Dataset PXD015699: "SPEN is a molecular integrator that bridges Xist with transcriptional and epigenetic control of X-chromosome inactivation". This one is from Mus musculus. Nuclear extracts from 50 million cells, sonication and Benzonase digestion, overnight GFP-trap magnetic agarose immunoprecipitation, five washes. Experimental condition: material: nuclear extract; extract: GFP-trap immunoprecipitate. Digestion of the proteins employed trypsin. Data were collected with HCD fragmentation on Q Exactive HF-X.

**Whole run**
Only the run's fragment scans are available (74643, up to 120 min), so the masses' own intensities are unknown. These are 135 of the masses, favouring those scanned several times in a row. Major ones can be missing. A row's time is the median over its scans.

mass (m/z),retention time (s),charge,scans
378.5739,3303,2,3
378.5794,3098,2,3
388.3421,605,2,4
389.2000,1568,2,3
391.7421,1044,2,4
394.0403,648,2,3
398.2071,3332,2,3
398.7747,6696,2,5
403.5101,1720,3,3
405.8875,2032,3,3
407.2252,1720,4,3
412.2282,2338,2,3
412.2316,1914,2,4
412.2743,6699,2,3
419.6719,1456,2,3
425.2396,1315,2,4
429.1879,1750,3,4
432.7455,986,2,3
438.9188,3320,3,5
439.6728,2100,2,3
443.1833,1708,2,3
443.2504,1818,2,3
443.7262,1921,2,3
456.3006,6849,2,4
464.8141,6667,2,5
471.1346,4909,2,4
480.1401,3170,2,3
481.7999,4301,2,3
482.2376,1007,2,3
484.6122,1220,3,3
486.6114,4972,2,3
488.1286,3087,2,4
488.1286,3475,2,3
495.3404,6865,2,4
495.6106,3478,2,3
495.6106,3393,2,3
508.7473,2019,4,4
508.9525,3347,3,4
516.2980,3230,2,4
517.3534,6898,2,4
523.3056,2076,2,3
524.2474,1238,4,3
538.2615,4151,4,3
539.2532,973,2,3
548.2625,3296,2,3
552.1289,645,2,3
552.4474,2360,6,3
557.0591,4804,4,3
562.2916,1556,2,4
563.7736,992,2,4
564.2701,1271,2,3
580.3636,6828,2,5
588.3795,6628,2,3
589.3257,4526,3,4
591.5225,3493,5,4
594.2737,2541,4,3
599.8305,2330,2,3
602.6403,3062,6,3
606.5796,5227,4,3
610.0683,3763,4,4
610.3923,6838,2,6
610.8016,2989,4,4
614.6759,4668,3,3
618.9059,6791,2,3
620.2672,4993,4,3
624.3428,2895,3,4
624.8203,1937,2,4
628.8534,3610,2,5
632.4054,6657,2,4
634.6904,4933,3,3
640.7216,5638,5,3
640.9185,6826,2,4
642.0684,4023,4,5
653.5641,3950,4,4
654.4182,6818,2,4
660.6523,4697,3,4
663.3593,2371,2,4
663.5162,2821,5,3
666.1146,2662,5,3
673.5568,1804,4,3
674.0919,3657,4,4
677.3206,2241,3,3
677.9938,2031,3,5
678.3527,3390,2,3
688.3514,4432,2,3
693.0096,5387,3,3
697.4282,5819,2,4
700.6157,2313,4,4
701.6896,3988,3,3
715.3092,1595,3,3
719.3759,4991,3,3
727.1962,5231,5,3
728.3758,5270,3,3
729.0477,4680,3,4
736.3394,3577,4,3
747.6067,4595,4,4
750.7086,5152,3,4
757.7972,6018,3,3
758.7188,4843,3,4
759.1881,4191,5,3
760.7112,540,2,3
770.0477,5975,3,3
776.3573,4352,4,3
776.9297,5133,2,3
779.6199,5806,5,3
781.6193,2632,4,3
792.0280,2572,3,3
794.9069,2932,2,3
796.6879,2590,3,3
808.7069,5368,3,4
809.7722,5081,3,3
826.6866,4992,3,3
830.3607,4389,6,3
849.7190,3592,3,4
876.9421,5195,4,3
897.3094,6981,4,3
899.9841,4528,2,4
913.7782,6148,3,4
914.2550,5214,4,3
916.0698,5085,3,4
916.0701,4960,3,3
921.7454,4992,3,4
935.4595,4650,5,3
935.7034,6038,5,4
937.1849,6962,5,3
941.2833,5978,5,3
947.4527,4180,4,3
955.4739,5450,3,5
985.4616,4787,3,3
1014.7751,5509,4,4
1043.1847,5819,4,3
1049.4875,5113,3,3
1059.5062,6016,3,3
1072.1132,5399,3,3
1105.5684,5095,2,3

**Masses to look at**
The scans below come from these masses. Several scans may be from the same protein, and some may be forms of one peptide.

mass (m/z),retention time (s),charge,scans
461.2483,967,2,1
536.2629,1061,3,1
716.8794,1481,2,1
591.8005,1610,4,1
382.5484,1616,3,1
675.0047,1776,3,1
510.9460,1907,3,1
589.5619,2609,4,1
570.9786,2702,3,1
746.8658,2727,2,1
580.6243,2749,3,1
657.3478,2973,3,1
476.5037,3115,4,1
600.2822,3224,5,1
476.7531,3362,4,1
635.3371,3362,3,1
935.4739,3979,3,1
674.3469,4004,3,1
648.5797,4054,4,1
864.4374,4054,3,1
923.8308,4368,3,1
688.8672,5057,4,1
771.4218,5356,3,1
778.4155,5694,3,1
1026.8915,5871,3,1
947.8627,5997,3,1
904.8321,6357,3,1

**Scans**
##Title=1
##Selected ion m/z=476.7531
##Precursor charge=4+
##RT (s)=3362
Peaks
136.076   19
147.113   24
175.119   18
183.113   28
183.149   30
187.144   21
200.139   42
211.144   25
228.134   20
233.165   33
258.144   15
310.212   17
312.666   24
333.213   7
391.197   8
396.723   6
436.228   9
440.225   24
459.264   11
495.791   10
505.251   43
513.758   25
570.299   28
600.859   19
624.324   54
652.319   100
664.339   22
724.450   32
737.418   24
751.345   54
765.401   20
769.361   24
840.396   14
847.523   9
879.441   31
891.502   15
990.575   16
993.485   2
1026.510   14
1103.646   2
Match: SRGFGFILFKDSSSVEK
Assignment confidence: 0.90
Not ruled out: none
Ions assigned: 652.319 b6, 751.345 y7, 624.324 a6, 505.251 b5, 879.441 y8, 570.299 y10++, 513.758 y9++, 440.225 y8++, 147.113 y1, 765.401 b7, 258.144 y2-H2O, 1026.510 y9, 391.197 FKD internal

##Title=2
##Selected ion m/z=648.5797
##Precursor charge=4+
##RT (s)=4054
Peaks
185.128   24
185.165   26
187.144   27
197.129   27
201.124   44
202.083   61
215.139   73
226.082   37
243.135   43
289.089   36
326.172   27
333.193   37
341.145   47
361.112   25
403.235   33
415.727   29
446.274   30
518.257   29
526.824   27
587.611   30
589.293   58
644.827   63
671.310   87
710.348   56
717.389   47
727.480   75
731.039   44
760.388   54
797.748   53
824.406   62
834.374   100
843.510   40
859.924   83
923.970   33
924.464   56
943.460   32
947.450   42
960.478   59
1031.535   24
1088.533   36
Match: NSSIETLKAEVMSLQNEKADLDR
Assignment confidence: 0.99
Not ruled out: none
Ions assigned: 859.924 y15++, 644.827 y11++, 824.406 y14++, 202.083 b2, 960.478 y8, 589.293 y5, 710.348 y12++, 924.464 y16++ iso1, 717.389 y6, 1088.533 y9, 403.235 y3, 923.970 y16++, 518.257 y4

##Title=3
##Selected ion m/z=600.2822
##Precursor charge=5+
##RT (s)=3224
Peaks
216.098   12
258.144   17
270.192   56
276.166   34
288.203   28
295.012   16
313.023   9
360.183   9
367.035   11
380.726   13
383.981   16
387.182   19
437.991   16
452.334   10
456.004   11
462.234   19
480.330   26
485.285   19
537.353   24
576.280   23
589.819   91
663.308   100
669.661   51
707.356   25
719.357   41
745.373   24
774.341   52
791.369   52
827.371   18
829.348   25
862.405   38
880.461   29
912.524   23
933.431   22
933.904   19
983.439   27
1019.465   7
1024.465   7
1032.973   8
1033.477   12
Match: NSQDDYDEERKTNLSAVVAAQSNWEK
Assignment confidence: 0.90
Not ruled out: none
Ions assigned: 663.308 y5, 791.369 y6, 774.341 y6-NH3, 862.405 y7, 983.439 b17++, 576.280 y4, 933.431 y8, 387.182 y6-H2O++, 462.234 y3, 933.904 b16++, 258.144 y2-H2O, 1033.477 b18++ iso1, 1032.973 b18++, 1024.465 b18-NH3++

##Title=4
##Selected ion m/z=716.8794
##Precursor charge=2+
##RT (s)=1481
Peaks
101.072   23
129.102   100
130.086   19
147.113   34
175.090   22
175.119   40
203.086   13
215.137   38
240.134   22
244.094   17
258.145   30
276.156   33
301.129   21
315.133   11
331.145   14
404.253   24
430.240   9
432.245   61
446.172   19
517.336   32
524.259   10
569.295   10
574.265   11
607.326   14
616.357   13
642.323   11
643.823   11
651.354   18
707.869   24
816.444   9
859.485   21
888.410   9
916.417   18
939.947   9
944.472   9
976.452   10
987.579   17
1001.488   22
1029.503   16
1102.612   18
Match: MAQDKINDIKEK
Assignment confidence: 0.99
Not ruled out: none
Ions assigned: 129.102 y1-H2O, 147.113 y1, 276.156 y2, 517.336 y4, 258.145 y2-H2O, 404.253 y3, 707.869 precursor-H2O++, 101.072 imm. Q, 175.090 a2, 859.485 y7, 446.172 b4, 130.086 y1-NH3, 1102.612 y9, 651.354 y11++, 916.417 b8, 244.094 QD internal, 987.579 y8, 1029.503 b9, 607.326 y10-NH3++, 331.145 b3, 203.086 b2, 315.133 AQD internal, 574.265 b5, 643.823 b11++, 430.240 y7++

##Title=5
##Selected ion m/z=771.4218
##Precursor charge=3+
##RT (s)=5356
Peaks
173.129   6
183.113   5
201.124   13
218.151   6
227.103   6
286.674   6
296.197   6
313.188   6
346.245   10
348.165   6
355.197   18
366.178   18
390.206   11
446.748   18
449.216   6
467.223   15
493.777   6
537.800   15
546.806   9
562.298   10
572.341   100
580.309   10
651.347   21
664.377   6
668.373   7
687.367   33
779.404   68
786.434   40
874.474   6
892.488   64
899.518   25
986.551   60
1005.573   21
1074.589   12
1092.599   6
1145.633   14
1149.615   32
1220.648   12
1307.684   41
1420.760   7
Match: DIHTLAQLISAYSLVDPEKAK
Assignment confidence: 0.99
Not ruled out: none
Ions assigned: 572.341 y5, 779.404 b7, 892.488 b8, 986.551 y9, 1307.684 y12, 786.434 y7, 687.367 y6, 1149.615 y10, 899.518 y8, 651.347 b6, 1005.573 b9, 446.748 b8++, 366.178 b3, 355.197 PEK internal, 537.800 b10-H2O++, 467.223 b4, 1145.633 b11-H2O, 201.124 a2, 1074.589 b10-H2O, 1220.648 y11, 390.206 b7++, 346.245 y3, 580.309 b5, 562.298 b5-H2O, 546.806 b10++, 1420.760 y13, 218.151 y2, 313.188 LAQ internal, 874.474 b8-H2O, 348.165 b3-H2O, 1092.599 b10, 449.216 b4-H2O, 286.674 y5++, 493.777 y9++, 227.103 PE internal

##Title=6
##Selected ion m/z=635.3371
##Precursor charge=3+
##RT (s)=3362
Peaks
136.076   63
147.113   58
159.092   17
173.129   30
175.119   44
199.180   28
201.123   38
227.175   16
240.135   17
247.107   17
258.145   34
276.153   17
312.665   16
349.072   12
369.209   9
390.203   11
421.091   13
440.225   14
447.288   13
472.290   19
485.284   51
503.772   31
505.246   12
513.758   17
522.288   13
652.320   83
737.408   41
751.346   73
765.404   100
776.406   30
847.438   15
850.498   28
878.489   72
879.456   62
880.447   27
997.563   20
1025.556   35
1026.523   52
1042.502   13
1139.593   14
The same neutral mass as scan 1, in a different charge state and at about the same time. Recurring here: scan 1's b5, b6, b7, y1, y7, y8++ and y9++.
Match: SRGFGFILFKDSSSVEK
Assignment confidence: 0.99
Not ruled out: none
Ions assigned: 765.404 b7, 652.320 b6, 751.346 y7, 878.489 b8, 147.113 y1, 737.408 a7, 1025.556 b9, 258.145 y2-H2O, 199.180 IL-CO internal, 850.498 a8, 997.563 a9, 276.153 y2, 513.758 y9++, 227.175 IL internal, 440.225 y8++, 1139.593 y10, 505.246 b5

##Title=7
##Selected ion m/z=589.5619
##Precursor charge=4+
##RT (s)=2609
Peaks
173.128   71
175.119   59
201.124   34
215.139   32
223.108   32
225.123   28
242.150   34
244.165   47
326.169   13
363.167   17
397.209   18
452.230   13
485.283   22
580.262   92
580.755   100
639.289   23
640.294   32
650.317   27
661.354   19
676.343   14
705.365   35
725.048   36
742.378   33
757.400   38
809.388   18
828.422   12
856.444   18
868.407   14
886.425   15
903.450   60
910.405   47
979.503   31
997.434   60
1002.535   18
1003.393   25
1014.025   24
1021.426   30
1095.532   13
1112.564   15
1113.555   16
Match: LQGVDLDRTVQQVNQEKQEK
Assignment confidence: 0.90
Not ruled out: none
Ions assigned: 903.450 y7, 705.365 y18+++, 242.150 b2, 979.503 y16++, 225.123 b2-NH3, 485.283 RTVQ internal, 661.354 y5, 856.444 y14-H2O++, 1002.535 y8, 1113.555 y9-NH3, 886.425 y7-NH3, 1112.564 y9-H2O, 452.230 y7++

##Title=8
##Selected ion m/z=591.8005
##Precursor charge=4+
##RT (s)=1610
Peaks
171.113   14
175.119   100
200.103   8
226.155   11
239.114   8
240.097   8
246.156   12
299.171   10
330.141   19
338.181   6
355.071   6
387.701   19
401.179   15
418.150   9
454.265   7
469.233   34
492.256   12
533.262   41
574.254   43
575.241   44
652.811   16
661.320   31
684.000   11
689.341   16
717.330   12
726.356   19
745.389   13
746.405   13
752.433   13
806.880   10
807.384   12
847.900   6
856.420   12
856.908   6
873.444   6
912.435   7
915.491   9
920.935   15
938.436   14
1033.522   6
Match: VAQPKEVYQQQQYGSGGR(+14.02)GNR
Assignment confidence: 0.75
Not ruled out: none
Ions assigned: 175.119 y1, 533.262 y10++, 469.233 y9++, 661.320 y12++, 387.701 y8++, 652.811 y12-NH3++, 689.341 y18+++, 920.935 y16++, 171.113 b2, 752.433 b7, 745.389 PKEVYQ internal, 856.420 y15++, 807.384 y14++ iso1, 226.155 PK internal, 299.171 b3, 806.880 y14++, 915.491 b8, 200.103 AQ internal, 454.265 PKEV internal, 847.900 y15-NH3++

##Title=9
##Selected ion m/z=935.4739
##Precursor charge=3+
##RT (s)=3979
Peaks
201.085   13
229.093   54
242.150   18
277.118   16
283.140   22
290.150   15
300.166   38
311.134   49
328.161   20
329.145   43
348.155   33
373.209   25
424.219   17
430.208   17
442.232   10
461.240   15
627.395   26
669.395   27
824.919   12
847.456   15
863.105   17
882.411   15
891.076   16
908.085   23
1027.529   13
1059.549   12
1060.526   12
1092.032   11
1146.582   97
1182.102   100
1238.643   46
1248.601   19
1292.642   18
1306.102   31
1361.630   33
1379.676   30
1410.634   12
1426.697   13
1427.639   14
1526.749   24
Match: EAQLASSQEIVRSYEDELEPLKNR
Assignment confidence: 0.90
Not ruled out: none
Ions assigned: 1182.102 y20++, 1146.582 y19++, 311.134 b3-H2O, 1238.643 y21++, 329.145 b3, 627.395 y5, 242.150 QL internal, 424.219 b4-H2O, 201.085 b2, 1059.549 y17++, 824.919 y13++, 442.232 b4

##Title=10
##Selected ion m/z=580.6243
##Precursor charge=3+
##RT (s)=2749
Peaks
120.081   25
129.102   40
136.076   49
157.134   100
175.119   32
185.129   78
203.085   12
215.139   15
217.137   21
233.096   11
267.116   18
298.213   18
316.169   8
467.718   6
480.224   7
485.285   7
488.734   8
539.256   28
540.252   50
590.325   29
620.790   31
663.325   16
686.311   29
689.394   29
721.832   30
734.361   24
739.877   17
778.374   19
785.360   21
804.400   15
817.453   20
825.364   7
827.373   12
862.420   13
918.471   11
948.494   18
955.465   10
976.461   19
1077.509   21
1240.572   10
Match: ALLAMYTNQAEQCRK
Assignment confidence: 0.99
Not ruled out: none
Ions assigned: 157.134 a2, 185.129 b2, 136.076 imm. Y, 129.102 y1-H2O, 620.790 y10++, 721.832 y12++, 686.311 y11++, 539.256 y9++, 734.361 y6, 1077.509 y9, 778.374 y13++, 976.461 y8, 298.213 b3, 663.325 y5, 862.420 y7, 203.085 AM internal, 1240.572 y10, 316.169 LAM internal, 488.734 y8++, 480.224 y8-NH3++

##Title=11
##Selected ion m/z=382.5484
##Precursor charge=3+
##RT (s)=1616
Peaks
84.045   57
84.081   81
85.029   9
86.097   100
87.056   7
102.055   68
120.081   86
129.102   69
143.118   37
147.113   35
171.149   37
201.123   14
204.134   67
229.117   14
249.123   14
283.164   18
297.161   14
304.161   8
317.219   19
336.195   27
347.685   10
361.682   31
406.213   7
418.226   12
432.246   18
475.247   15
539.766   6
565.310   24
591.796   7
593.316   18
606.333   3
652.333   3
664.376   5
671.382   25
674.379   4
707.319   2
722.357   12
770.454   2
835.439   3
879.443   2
Match: KWIKDGPSSK
Assignment confidence: 0.90
Not ruled out: none
Ions assigned: 86.097 imm. L/I, 84.081 imm. K-NH3, 129.102 y1-H2O, 147.113 y1, 336.195 b5++, 671.382 b5, 475.247 y5, 418.226 y4

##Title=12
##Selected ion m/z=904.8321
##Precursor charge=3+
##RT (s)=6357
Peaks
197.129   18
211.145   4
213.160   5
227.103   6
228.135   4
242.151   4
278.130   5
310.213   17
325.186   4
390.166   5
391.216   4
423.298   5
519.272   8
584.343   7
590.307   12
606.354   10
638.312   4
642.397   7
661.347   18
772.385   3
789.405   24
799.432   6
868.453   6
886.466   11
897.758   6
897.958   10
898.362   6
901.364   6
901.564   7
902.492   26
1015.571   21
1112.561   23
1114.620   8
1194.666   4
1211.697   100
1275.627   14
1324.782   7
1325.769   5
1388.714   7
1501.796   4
Match: IAASLQSQSPEYLLPVLIQAAQLCR
Assignment confidence: 0.99
Not ruled out: none
Ions assigned: 1211.697 y11, 902.492 y8, 789.405 y7, 1112.561 b11, 1015.571 y9, 197.129 PV internal, 661.347 y6, 310.213 LPV internal, 1275.627 b12, 590.307 y5, 886.466 b9, 606.354 y11++, 519.272 y4, 1388.714 b13, 1324.782 y12, 584.343 b6, 227.103 PE internal, 868.453 b9-H2O, 799.432 b8, 213.160 VL internal, 390.166 PEY internal, 278.130 y2, 423.298 LLPV internal, 1501.796 b14, 1194.666 y11-NH3, 211.145 LP internal, 391.216 y3, 242.151 LQ internal, 325.186 b4-H2O, 772.385 y7-NH3

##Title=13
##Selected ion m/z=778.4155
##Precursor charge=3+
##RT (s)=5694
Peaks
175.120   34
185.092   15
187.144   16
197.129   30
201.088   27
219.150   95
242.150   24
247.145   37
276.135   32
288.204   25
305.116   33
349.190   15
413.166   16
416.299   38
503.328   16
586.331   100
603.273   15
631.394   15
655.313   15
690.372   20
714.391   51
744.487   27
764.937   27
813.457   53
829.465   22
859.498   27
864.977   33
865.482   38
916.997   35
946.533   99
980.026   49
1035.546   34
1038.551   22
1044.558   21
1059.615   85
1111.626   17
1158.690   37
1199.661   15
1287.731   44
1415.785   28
Match: VFQTEAELQEVISDLQSKLR
Assignment confidence: 0.99
Not ruled out: none
Ions assigned: 946.533 y8, 219.150 a2, 1059.615 y9, 980.026 y17++, 1287.731 y11, 865.482 y15++ iso1, 416.299 y3, 1158.690 y10, 247.145 b2, 1035.546 y18-NH3++, 175.120 y1, 864.977 y15++, 276.135 FQ internal, 1415.785 y12, 201.088 EA internal, 764.937 y13++, 744.487 y6, 859.498 y7, 288.204 y2, 242.150 LQ internal, 829.465 y14++, 503.328 y4, 631.394 y5

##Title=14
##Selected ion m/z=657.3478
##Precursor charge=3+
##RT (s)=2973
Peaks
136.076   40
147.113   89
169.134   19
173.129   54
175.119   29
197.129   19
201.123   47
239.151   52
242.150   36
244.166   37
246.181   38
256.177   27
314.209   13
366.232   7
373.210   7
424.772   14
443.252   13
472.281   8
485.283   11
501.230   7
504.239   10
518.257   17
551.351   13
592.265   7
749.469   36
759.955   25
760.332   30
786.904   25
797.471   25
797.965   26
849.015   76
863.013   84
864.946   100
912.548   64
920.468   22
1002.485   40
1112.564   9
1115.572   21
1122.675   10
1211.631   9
Compared with scan 7, the neutral mass is about 385.20 Da lighter. Shared peaks include scan 7's b2. Moved by the same mass, divided by the ion's charge: scan 7's y7 to 518.257 (y4 here), y16++ to 786.904 (y13++ here).
Match: LQGVDLDRTVQQVNQEK
Assignment confidence: 0.90
Not ruled out: none
Ions assigned: 864.946 y15++, 147.113 y1, 242.150 b2, 786.904 y13++, 920.468 y16-NH3++, 518.257 y4, 485.283 RTVQ internal, 501.230 y4-NH3

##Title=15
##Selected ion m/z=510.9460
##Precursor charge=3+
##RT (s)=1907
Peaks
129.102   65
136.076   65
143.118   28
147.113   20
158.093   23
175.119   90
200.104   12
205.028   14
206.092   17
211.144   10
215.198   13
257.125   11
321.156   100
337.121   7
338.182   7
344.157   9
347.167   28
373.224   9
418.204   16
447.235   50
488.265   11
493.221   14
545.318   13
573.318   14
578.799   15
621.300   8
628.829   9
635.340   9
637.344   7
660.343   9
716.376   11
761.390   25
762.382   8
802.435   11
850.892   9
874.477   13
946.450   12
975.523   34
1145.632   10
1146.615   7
Match: VSAQGITLTDNQRK
Assignment confidence: 0.99
Not ruled out: none
Ions assigned: 129.102 y1-H2O, 975.523 y8, 761.390 y6, 147.113 y1, 573.318 y10++, 545.318 y4, 874.477 y7, 257.125 AQG internal, 716.376 y13++, 488.265 y8++, 1145.632 y10, 628.829 y11-NH3++, 660.343 y5, 344.157 SAQG internal, 637.344 y11++

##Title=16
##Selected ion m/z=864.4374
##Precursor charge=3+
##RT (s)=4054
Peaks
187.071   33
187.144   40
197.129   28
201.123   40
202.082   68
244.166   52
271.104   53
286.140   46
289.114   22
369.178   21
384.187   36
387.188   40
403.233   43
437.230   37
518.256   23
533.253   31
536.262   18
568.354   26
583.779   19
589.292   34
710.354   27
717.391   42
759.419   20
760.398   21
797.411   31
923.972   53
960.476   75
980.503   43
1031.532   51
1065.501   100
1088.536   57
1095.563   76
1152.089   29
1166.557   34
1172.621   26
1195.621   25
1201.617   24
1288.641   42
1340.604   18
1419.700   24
The same neutral mass as scan 2, in a different charge state and at about the same time. Shared peaks include that scan's y3, y4, y5, y6, y8, y9, y12++ and y16++.
Match: NSSIETLKAEVMSLQNEKADLDR
Assignment confidence: 0.99
Not ruled out: none
Ions assigned: 1095.563 y19++, 960.476 y8, 202.082 b2, 1088.536 y9, 923.972 y16++, 271.104 b3-H2O, 980.503 y17++, 403.233 y3, 717.391 y6, 1288.641 y11, 201.123 SI internal, 437.230 b8++, 384.187 b4-H2O, 589.292 y5, 187.071 AD internal, 797.411 y21+++, 1152.089 y20++, 710.354 y12++, 1172.621 b11, 1195.621 y21++, 1419.700 y12, 1201.617 y10, 518.256 y4, 289.114 b3, 536.262 y9-NH3++

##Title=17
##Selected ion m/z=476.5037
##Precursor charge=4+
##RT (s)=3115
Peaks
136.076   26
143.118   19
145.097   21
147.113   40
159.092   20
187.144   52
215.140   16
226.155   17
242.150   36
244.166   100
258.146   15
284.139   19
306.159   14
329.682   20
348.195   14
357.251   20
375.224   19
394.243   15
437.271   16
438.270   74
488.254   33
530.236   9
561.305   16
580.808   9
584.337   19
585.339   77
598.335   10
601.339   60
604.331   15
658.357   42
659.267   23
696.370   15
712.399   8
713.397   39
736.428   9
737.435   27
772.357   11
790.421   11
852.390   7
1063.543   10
Match: KEAVSDLEQLWKQNSK
Assignment confidence: 0.90
Not ruled out: none
Ions assigned: 147.113 y1, 159.092 imm. W, 258.146 b2, 790.421 y6, 580.808 y9++
Probably mixed in: TAGHYELPWVEK (3+, m/z 477.24): 375.224 y3, 530.236 b5, 561.305 y4, 658.357 y5, 1063.543 y8

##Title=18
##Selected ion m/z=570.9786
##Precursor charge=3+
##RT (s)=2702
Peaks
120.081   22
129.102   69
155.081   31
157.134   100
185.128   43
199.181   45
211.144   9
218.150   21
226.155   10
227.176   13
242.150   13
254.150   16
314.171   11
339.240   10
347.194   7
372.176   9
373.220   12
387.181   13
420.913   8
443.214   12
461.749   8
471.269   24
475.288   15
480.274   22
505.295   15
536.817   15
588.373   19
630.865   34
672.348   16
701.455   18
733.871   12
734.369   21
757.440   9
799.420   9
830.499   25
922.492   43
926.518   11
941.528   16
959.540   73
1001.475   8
Match: ILQINKDDVTALHCK
Assignment confidence: 0.90
Not ruled out: none
Ions assigned: 129.102 y1-H2O, 199.181 a2, 922.492 b8-H2O, 734.369 y13-NH3++, 672.348 y6, 387.181 y3, 227.176 b2, 733.871 y13-H2O++, 799.420 y14++, 1001.475 y9, 461.749 b8-H2O++

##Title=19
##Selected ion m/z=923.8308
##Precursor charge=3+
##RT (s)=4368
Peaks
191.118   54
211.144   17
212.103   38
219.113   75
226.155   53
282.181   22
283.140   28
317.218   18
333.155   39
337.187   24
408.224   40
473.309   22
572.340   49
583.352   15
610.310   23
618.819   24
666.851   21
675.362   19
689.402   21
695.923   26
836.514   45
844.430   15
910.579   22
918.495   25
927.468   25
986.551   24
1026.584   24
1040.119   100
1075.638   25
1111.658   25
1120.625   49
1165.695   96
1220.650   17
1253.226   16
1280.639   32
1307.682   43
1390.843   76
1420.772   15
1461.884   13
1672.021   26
Compared with scan 5, the neutral mass is about 457.23 Da heavier. Recurring here: that scan's y5, y9, y11, y12 and y13. Shifted by that mass, divided by the ion's charge: scan 5's b7++ to 618.819 (b11++ here), b8++ to 675.362 (b12++ here).
Match: QNSKDIHTLAQLISAYSLVDPEKAK
Assignment confidence: 0.90
Not ruled out: none
Ions assigned: 572.340 y5, 1307.682 y12, 927.468 b17-NH3++, 986.551 y9, 618.819 b11++, 610.310 b11-NH3++, 666.851 b12-NH3++, 675.362 b12++, 1220.650 y11, 1420.772 y13

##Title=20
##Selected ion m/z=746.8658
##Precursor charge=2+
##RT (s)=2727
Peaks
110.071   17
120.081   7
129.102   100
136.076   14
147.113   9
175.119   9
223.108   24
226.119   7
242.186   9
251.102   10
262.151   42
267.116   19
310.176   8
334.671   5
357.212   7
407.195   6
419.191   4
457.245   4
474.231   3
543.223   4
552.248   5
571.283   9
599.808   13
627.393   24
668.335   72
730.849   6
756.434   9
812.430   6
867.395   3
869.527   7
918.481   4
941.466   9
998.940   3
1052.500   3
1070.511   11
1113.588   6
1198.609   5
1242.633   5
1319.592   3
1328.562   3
Match: SYEDELEPLKNR
Assignment confidence: 0.90
Not ruled out: MYKEEGLNAFYK (0.05)
Ions assigned for the leading candidate: 223.108 a2, 627.393 y5, 136.076 imm. Y, 251.102 b2, 756.434 y6, 175.119 y1, 869.527 y7, 1113.588 y9, 1242.633 y10
Probably mixed in: LKDFGSEPQMADHLPPPDSR (3+, m/z 746.36): 242.186 b2, 262.151 y2, 357.212 b3, 474.231 y4, 571.283 y5, 668.335 y6, 918.481 y8, 1319.592 b12

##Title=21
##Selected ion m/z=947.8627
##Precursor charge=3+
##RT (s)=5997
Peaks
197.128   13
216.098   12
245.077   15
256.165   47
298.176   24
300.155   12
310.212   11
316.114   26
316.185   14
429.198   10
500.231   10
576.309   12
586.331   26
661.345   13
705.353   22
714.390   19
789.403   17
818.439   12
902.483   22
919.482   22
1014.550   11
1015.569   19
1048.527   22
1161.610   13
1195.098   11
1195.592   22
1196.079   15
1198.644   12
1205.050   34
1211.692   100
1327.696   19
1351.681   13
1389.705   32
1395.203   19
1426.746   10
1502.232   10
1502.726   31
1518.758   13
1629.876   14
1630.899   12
Match: KIAASLQSQSPEYLLPVLIQAAQLCR picked at isotope +1
Assignment confidence: 0.60
Not ruled out: none
Ions assigned: 1211.692 y11, 256.165 IAA internal, 902.483 y8, 1015.569 y9, 789.403 y7, 1629.876 b15, 661.345 y6, 1014.550 b10, 310.212 LPV internal

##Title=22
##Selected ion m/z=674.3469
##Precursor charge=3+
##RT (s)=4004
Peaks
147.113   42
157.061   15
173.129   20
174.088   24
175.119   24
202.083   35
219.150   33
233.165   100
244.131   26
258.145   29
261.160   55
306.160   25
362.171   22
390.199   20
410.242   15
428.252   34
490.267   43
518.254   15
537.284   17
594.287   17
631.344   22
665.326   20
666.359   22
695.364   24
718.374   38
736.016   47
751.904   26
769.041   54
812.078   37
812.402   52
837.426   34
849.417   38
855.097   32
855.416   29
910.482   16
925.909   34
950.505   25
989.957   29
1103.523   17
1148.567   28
Against scan 2, this peptide measures about 570.27 Da lighter. Recurring here: scan 2's b2. Moved by the same mass: scan 2's y6 to 147.113 (y1 here), y8 to 390.199 (y3 here), y9 to 518.254 (y4 here).
Match: NSSIETLKAEVMSLQNEK
Assignment confidence: 0.99
Not ruled out: none
Ions assigned: 147.113 y1, 849.417 y7, 718.374 y6, 202.083 b2, 428.252 KAEV internal, 258.145 y2-H2O, 1148.567 y10, 174.088 a2, 631.344 y5, 390.199 y3, 537.284 b10++, 910.482 y16++, 518.254 y4

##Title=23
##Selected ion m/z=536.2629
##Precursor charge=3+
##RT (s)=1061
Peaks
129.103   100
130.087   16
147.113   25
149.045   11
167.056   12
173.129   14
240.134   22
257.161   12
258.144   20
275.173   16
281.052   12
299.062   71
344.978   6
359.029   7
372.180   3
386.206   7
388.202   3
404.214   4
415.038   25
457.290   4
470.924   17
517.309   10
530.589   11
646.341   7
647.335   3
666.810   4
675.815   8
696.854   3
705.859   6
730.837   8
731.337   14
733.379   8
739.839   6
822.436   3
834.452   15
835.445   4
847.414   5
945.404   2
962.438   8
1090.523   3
Match: KQMEKDNSELEQK
Assignment confidence: 0.99
Not ruled out: none
Ions assigned: 129.103 y1-H2O, 147.113 y1, 240.134 b2-NH3, 258.144 y2-NH3, 275.173 y2, 130.087 y1-NH3, 731.337 y12-NH3++, 257.161 b2, 530.589 precursor-NH3+++, 733.379 y6, 675.815 y11++, 962.438 y8, 730.837 b12++, 646.341 y5, 386.206 y3-H2O, 739.839 y12++, 847.414 y7, 404.214 y3, 666.810 b11++, 388.202 b3, 372.180 ELE internal

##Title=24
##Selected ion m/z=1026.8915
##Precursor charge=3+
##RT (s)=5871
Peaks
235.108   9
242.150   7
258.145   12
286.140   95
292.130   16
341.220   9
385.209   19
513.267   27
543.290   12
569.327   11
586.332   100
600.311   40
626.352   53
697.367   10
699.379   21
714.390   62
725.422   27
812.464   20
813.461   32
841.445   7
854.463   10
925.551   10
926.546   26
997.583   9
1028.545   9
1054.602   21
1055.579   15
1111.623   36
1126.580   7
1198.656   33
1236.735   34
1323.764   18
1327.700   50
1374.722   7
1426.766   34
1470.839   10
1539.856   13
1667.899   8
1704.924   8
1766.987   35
Match: SFGIEDKDKQIISFFSPLTILVGPNGAGK
Assignment confidence: 0.90
Not ruled out: none
Ions assigned: 600.311 y7, 1236.735 y13, 699.379 y8, 812.464 y9, 1323.764 y14, 292.130 b3, 258.145 y3-NH3, 543.290 y6, 925.551 y10, 1470.839 y15, 235.108 b2, 1704.924 y17, 1374.722 b12

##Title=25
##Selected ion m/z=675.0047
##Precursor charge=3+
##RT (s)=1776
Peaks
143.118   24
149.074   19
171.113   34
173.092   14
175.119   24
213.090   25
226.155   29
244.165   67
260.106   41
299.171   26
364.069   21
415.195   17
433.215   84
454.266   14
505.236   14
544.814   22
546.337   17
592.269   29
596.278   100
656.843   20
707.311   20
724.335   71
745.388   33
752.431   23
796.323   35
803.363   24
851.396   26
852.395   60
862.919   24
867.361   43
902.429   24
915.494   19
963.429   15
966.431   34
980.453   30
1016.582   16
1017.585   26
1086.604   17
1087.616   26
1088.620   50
Match: VAQPKEVYQQQQYGSGGR
Assignment confidence: 0.99
Not ruled out: none
Ions assigned: 596.278 y6, 433.215 y5, 724.335 y7, 852.395 y8, 171.113 b2, 745.388 PKEVYQ internal, 980.453 y9, 226.155 PK internal, 299.171 b3, 143.118 a2, 175.119 y1, 862.919 y15++, 752.431 b7, 707.311 y7-NH3, 915.494 b8, 963.429 y9-NH3, 454.266 PKEV internal

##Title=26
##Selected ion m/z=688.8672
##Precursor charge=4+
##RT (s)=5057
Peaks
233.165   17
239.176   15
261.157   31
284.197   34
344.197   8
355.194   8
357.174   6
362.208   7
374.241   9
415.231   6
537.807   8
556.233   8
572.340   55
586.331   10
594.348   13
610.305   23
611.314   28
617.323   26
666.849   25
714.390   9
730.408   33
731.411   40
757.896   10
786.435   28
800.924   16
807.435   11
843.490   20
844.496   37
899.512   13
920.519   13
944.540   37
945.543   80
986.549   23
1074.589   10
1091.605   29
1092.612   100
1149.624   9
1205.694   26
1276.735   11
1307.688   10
Compared with scan 19, the neutral mass is about 17.03 Da lighter. The peaks in common include that scan's y5, y9 and y12. Moved by the same mass, divided by the ion's charge: that scan's b11++ to 610.305, b12++ to 666.849.
Match: (-17.03)-QNSKDIHTLAQLISAYSLVDPEKAK
Assignment confidence: 0.90
Not ruled out: none
Ions assigned: 572.340 y5, 786.435 y7, 666.849 b12++, 986.549 y9, 610.305 b11++, 899.512 y8, 1307.688 y12, 757.896 b14-H2O++, 1149.624 y10, 714.390 b13-H2O++, 556.233 b5
Probably mixed in: VAIFTLINEINK (2+, m/z 687.90): 261.157 y2, 284.197 b3, 374.241 y3, 617.323 y5, 730.408 y6, 843.490 y7, 944.540 y8, 1091.605 y9

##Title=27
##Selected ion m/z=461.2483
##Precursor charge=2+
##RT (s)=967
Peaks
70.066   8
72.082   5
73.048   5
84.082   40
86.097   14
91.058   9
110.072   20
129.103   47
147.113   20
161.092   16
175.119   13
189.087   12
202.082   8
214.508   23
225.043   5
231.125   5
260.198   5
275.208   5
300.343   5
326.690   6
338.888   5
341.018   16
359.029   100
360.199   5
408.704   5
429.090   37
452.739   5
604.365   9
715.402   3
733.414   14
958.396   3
Match: STESELKK
Assignment confidence: 0.98
Not ruled out: none
Ions assigned: 129.103 y1-H2O, 84.082 imm. K-NH3, 147.113 y1, 161.092 a2, 733.414 y6, 86.097 imm. L/I, 189.087 b2, 604.365 y5, 275.208 y2, 452.739 precursor-NH3++, 715.402 y6-H2O

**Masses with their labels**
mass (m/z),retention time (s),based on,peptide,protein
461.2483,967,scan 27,STESELKK,Rad50
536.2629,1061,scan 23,KQMEKDNSELEQK,Rad50
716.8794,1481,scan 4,MAQDKINDIKEK,Rad50
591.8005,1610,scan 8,VAQPKEVYQQQQYGSGGR(+14.02)GNR (uncertain),"Hnrnpab, if the peptide is right"
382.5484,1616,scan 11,KWIKDGPSSK,Tns3
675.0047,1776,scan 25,VAQPKEVYQQQQYGSGGR,Hnrnpab
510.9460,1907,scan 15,VSAQGITLTDNQRK,Tns3 (or a close relative)
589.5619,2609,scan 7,LQGVDLDRTVQQVNQEKQEK,Rad50
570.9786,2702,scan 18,ILQINKDDVTALHCK,Srp72
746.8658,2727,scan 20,SYEDELEPLKNR,Rad50
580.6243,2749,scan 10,ALLAMYTNQAEQCRK,Srp72
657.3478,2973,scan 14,LQGVDLDRTVQQVNQEK,Rad50
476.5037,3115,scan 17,KEAVSDLEQLWKQNSK,Srp72
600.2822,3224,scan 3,NSQDDYDEERKTNLSAVVAAQSNWEK,Srp72
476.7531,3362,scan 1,SRGFGFILFKDSSSVEK,Hnrnpab
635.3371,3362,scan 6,SRGFGFILFKDSSSVEK,Hnrnpab
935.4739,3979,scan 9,EAQLASSQEIVRSYEDELEPLKNR,Rad50
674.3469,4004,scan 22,NSSIETLKAEVMSLQNEK,Rad50
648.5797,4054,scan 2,NSSIETLKAEVMSLQNEKADLDR,Rad50
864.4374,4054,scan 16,NSSIETLKAEVMSLQNEKADLDR,Rad50
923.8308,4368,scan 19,QNSKDIHTLAQLISAYSLVDPEKAK,Srp72
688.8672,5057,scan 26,(-17.03)-QNSKDIHTLAQLISAYSLVDPEKAK,Srp72
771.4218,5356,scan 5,DIHTLAQLISAYSLVDPEKAK,Srp72
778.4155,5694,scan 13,VFQTEAELQEVISDLQSKLR,Rad50
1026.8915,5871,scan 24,SFGIEDKDKQIISFFSPLTILVGPNGAGK,Rad50
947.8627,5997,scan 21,KIAASLQSQSPEYLLPVLIQAAQLCR picked at isotope +1 (uncertain),"Srp72, if the peptide is right"
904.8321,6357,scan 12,IAASLQSQSPEYLLPVLIQAAQLCR,Srp72

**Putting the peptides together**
- Scans 1, 6 and 25: 2 peptides of Heterogeneous nuclear ribonucleoprotein A/B (Hnrnpab, Q99020). These scans cover residues 115-131 and 233-250 of its 285 residues. Scan 8 may belong here too.
- Scans 2, 4, 7, 9, 13, 14, 16, 20, 22, 23, 24 and 27: 11 peptides of DNA repair protein RAD50 (Rad50, P70388). These scans cover residues 14-42, 231-254, 280-292, 494-516, 687-706, 714-721, 816-835 and 939-950 of its 1312 residues.
- Scans 3, 5, 10, 12, 17, 18, 19 and 26: 7 peptides of Signal recognition particle subunit SRP72 (Srp72, F8VQC1). These scans cover residues 37-51, 138-163, 311-350 and 464-500 of its 671 residues. Scan 21 may belong here too.
- Scans 11 and 15: 2 peptides of Tensin-3 (Tns3, Q5SSZ5). These scans cover residues 1348-1361 and 1384-1393 of its 1440 residues. 1 of the peptides could also come from a close relative.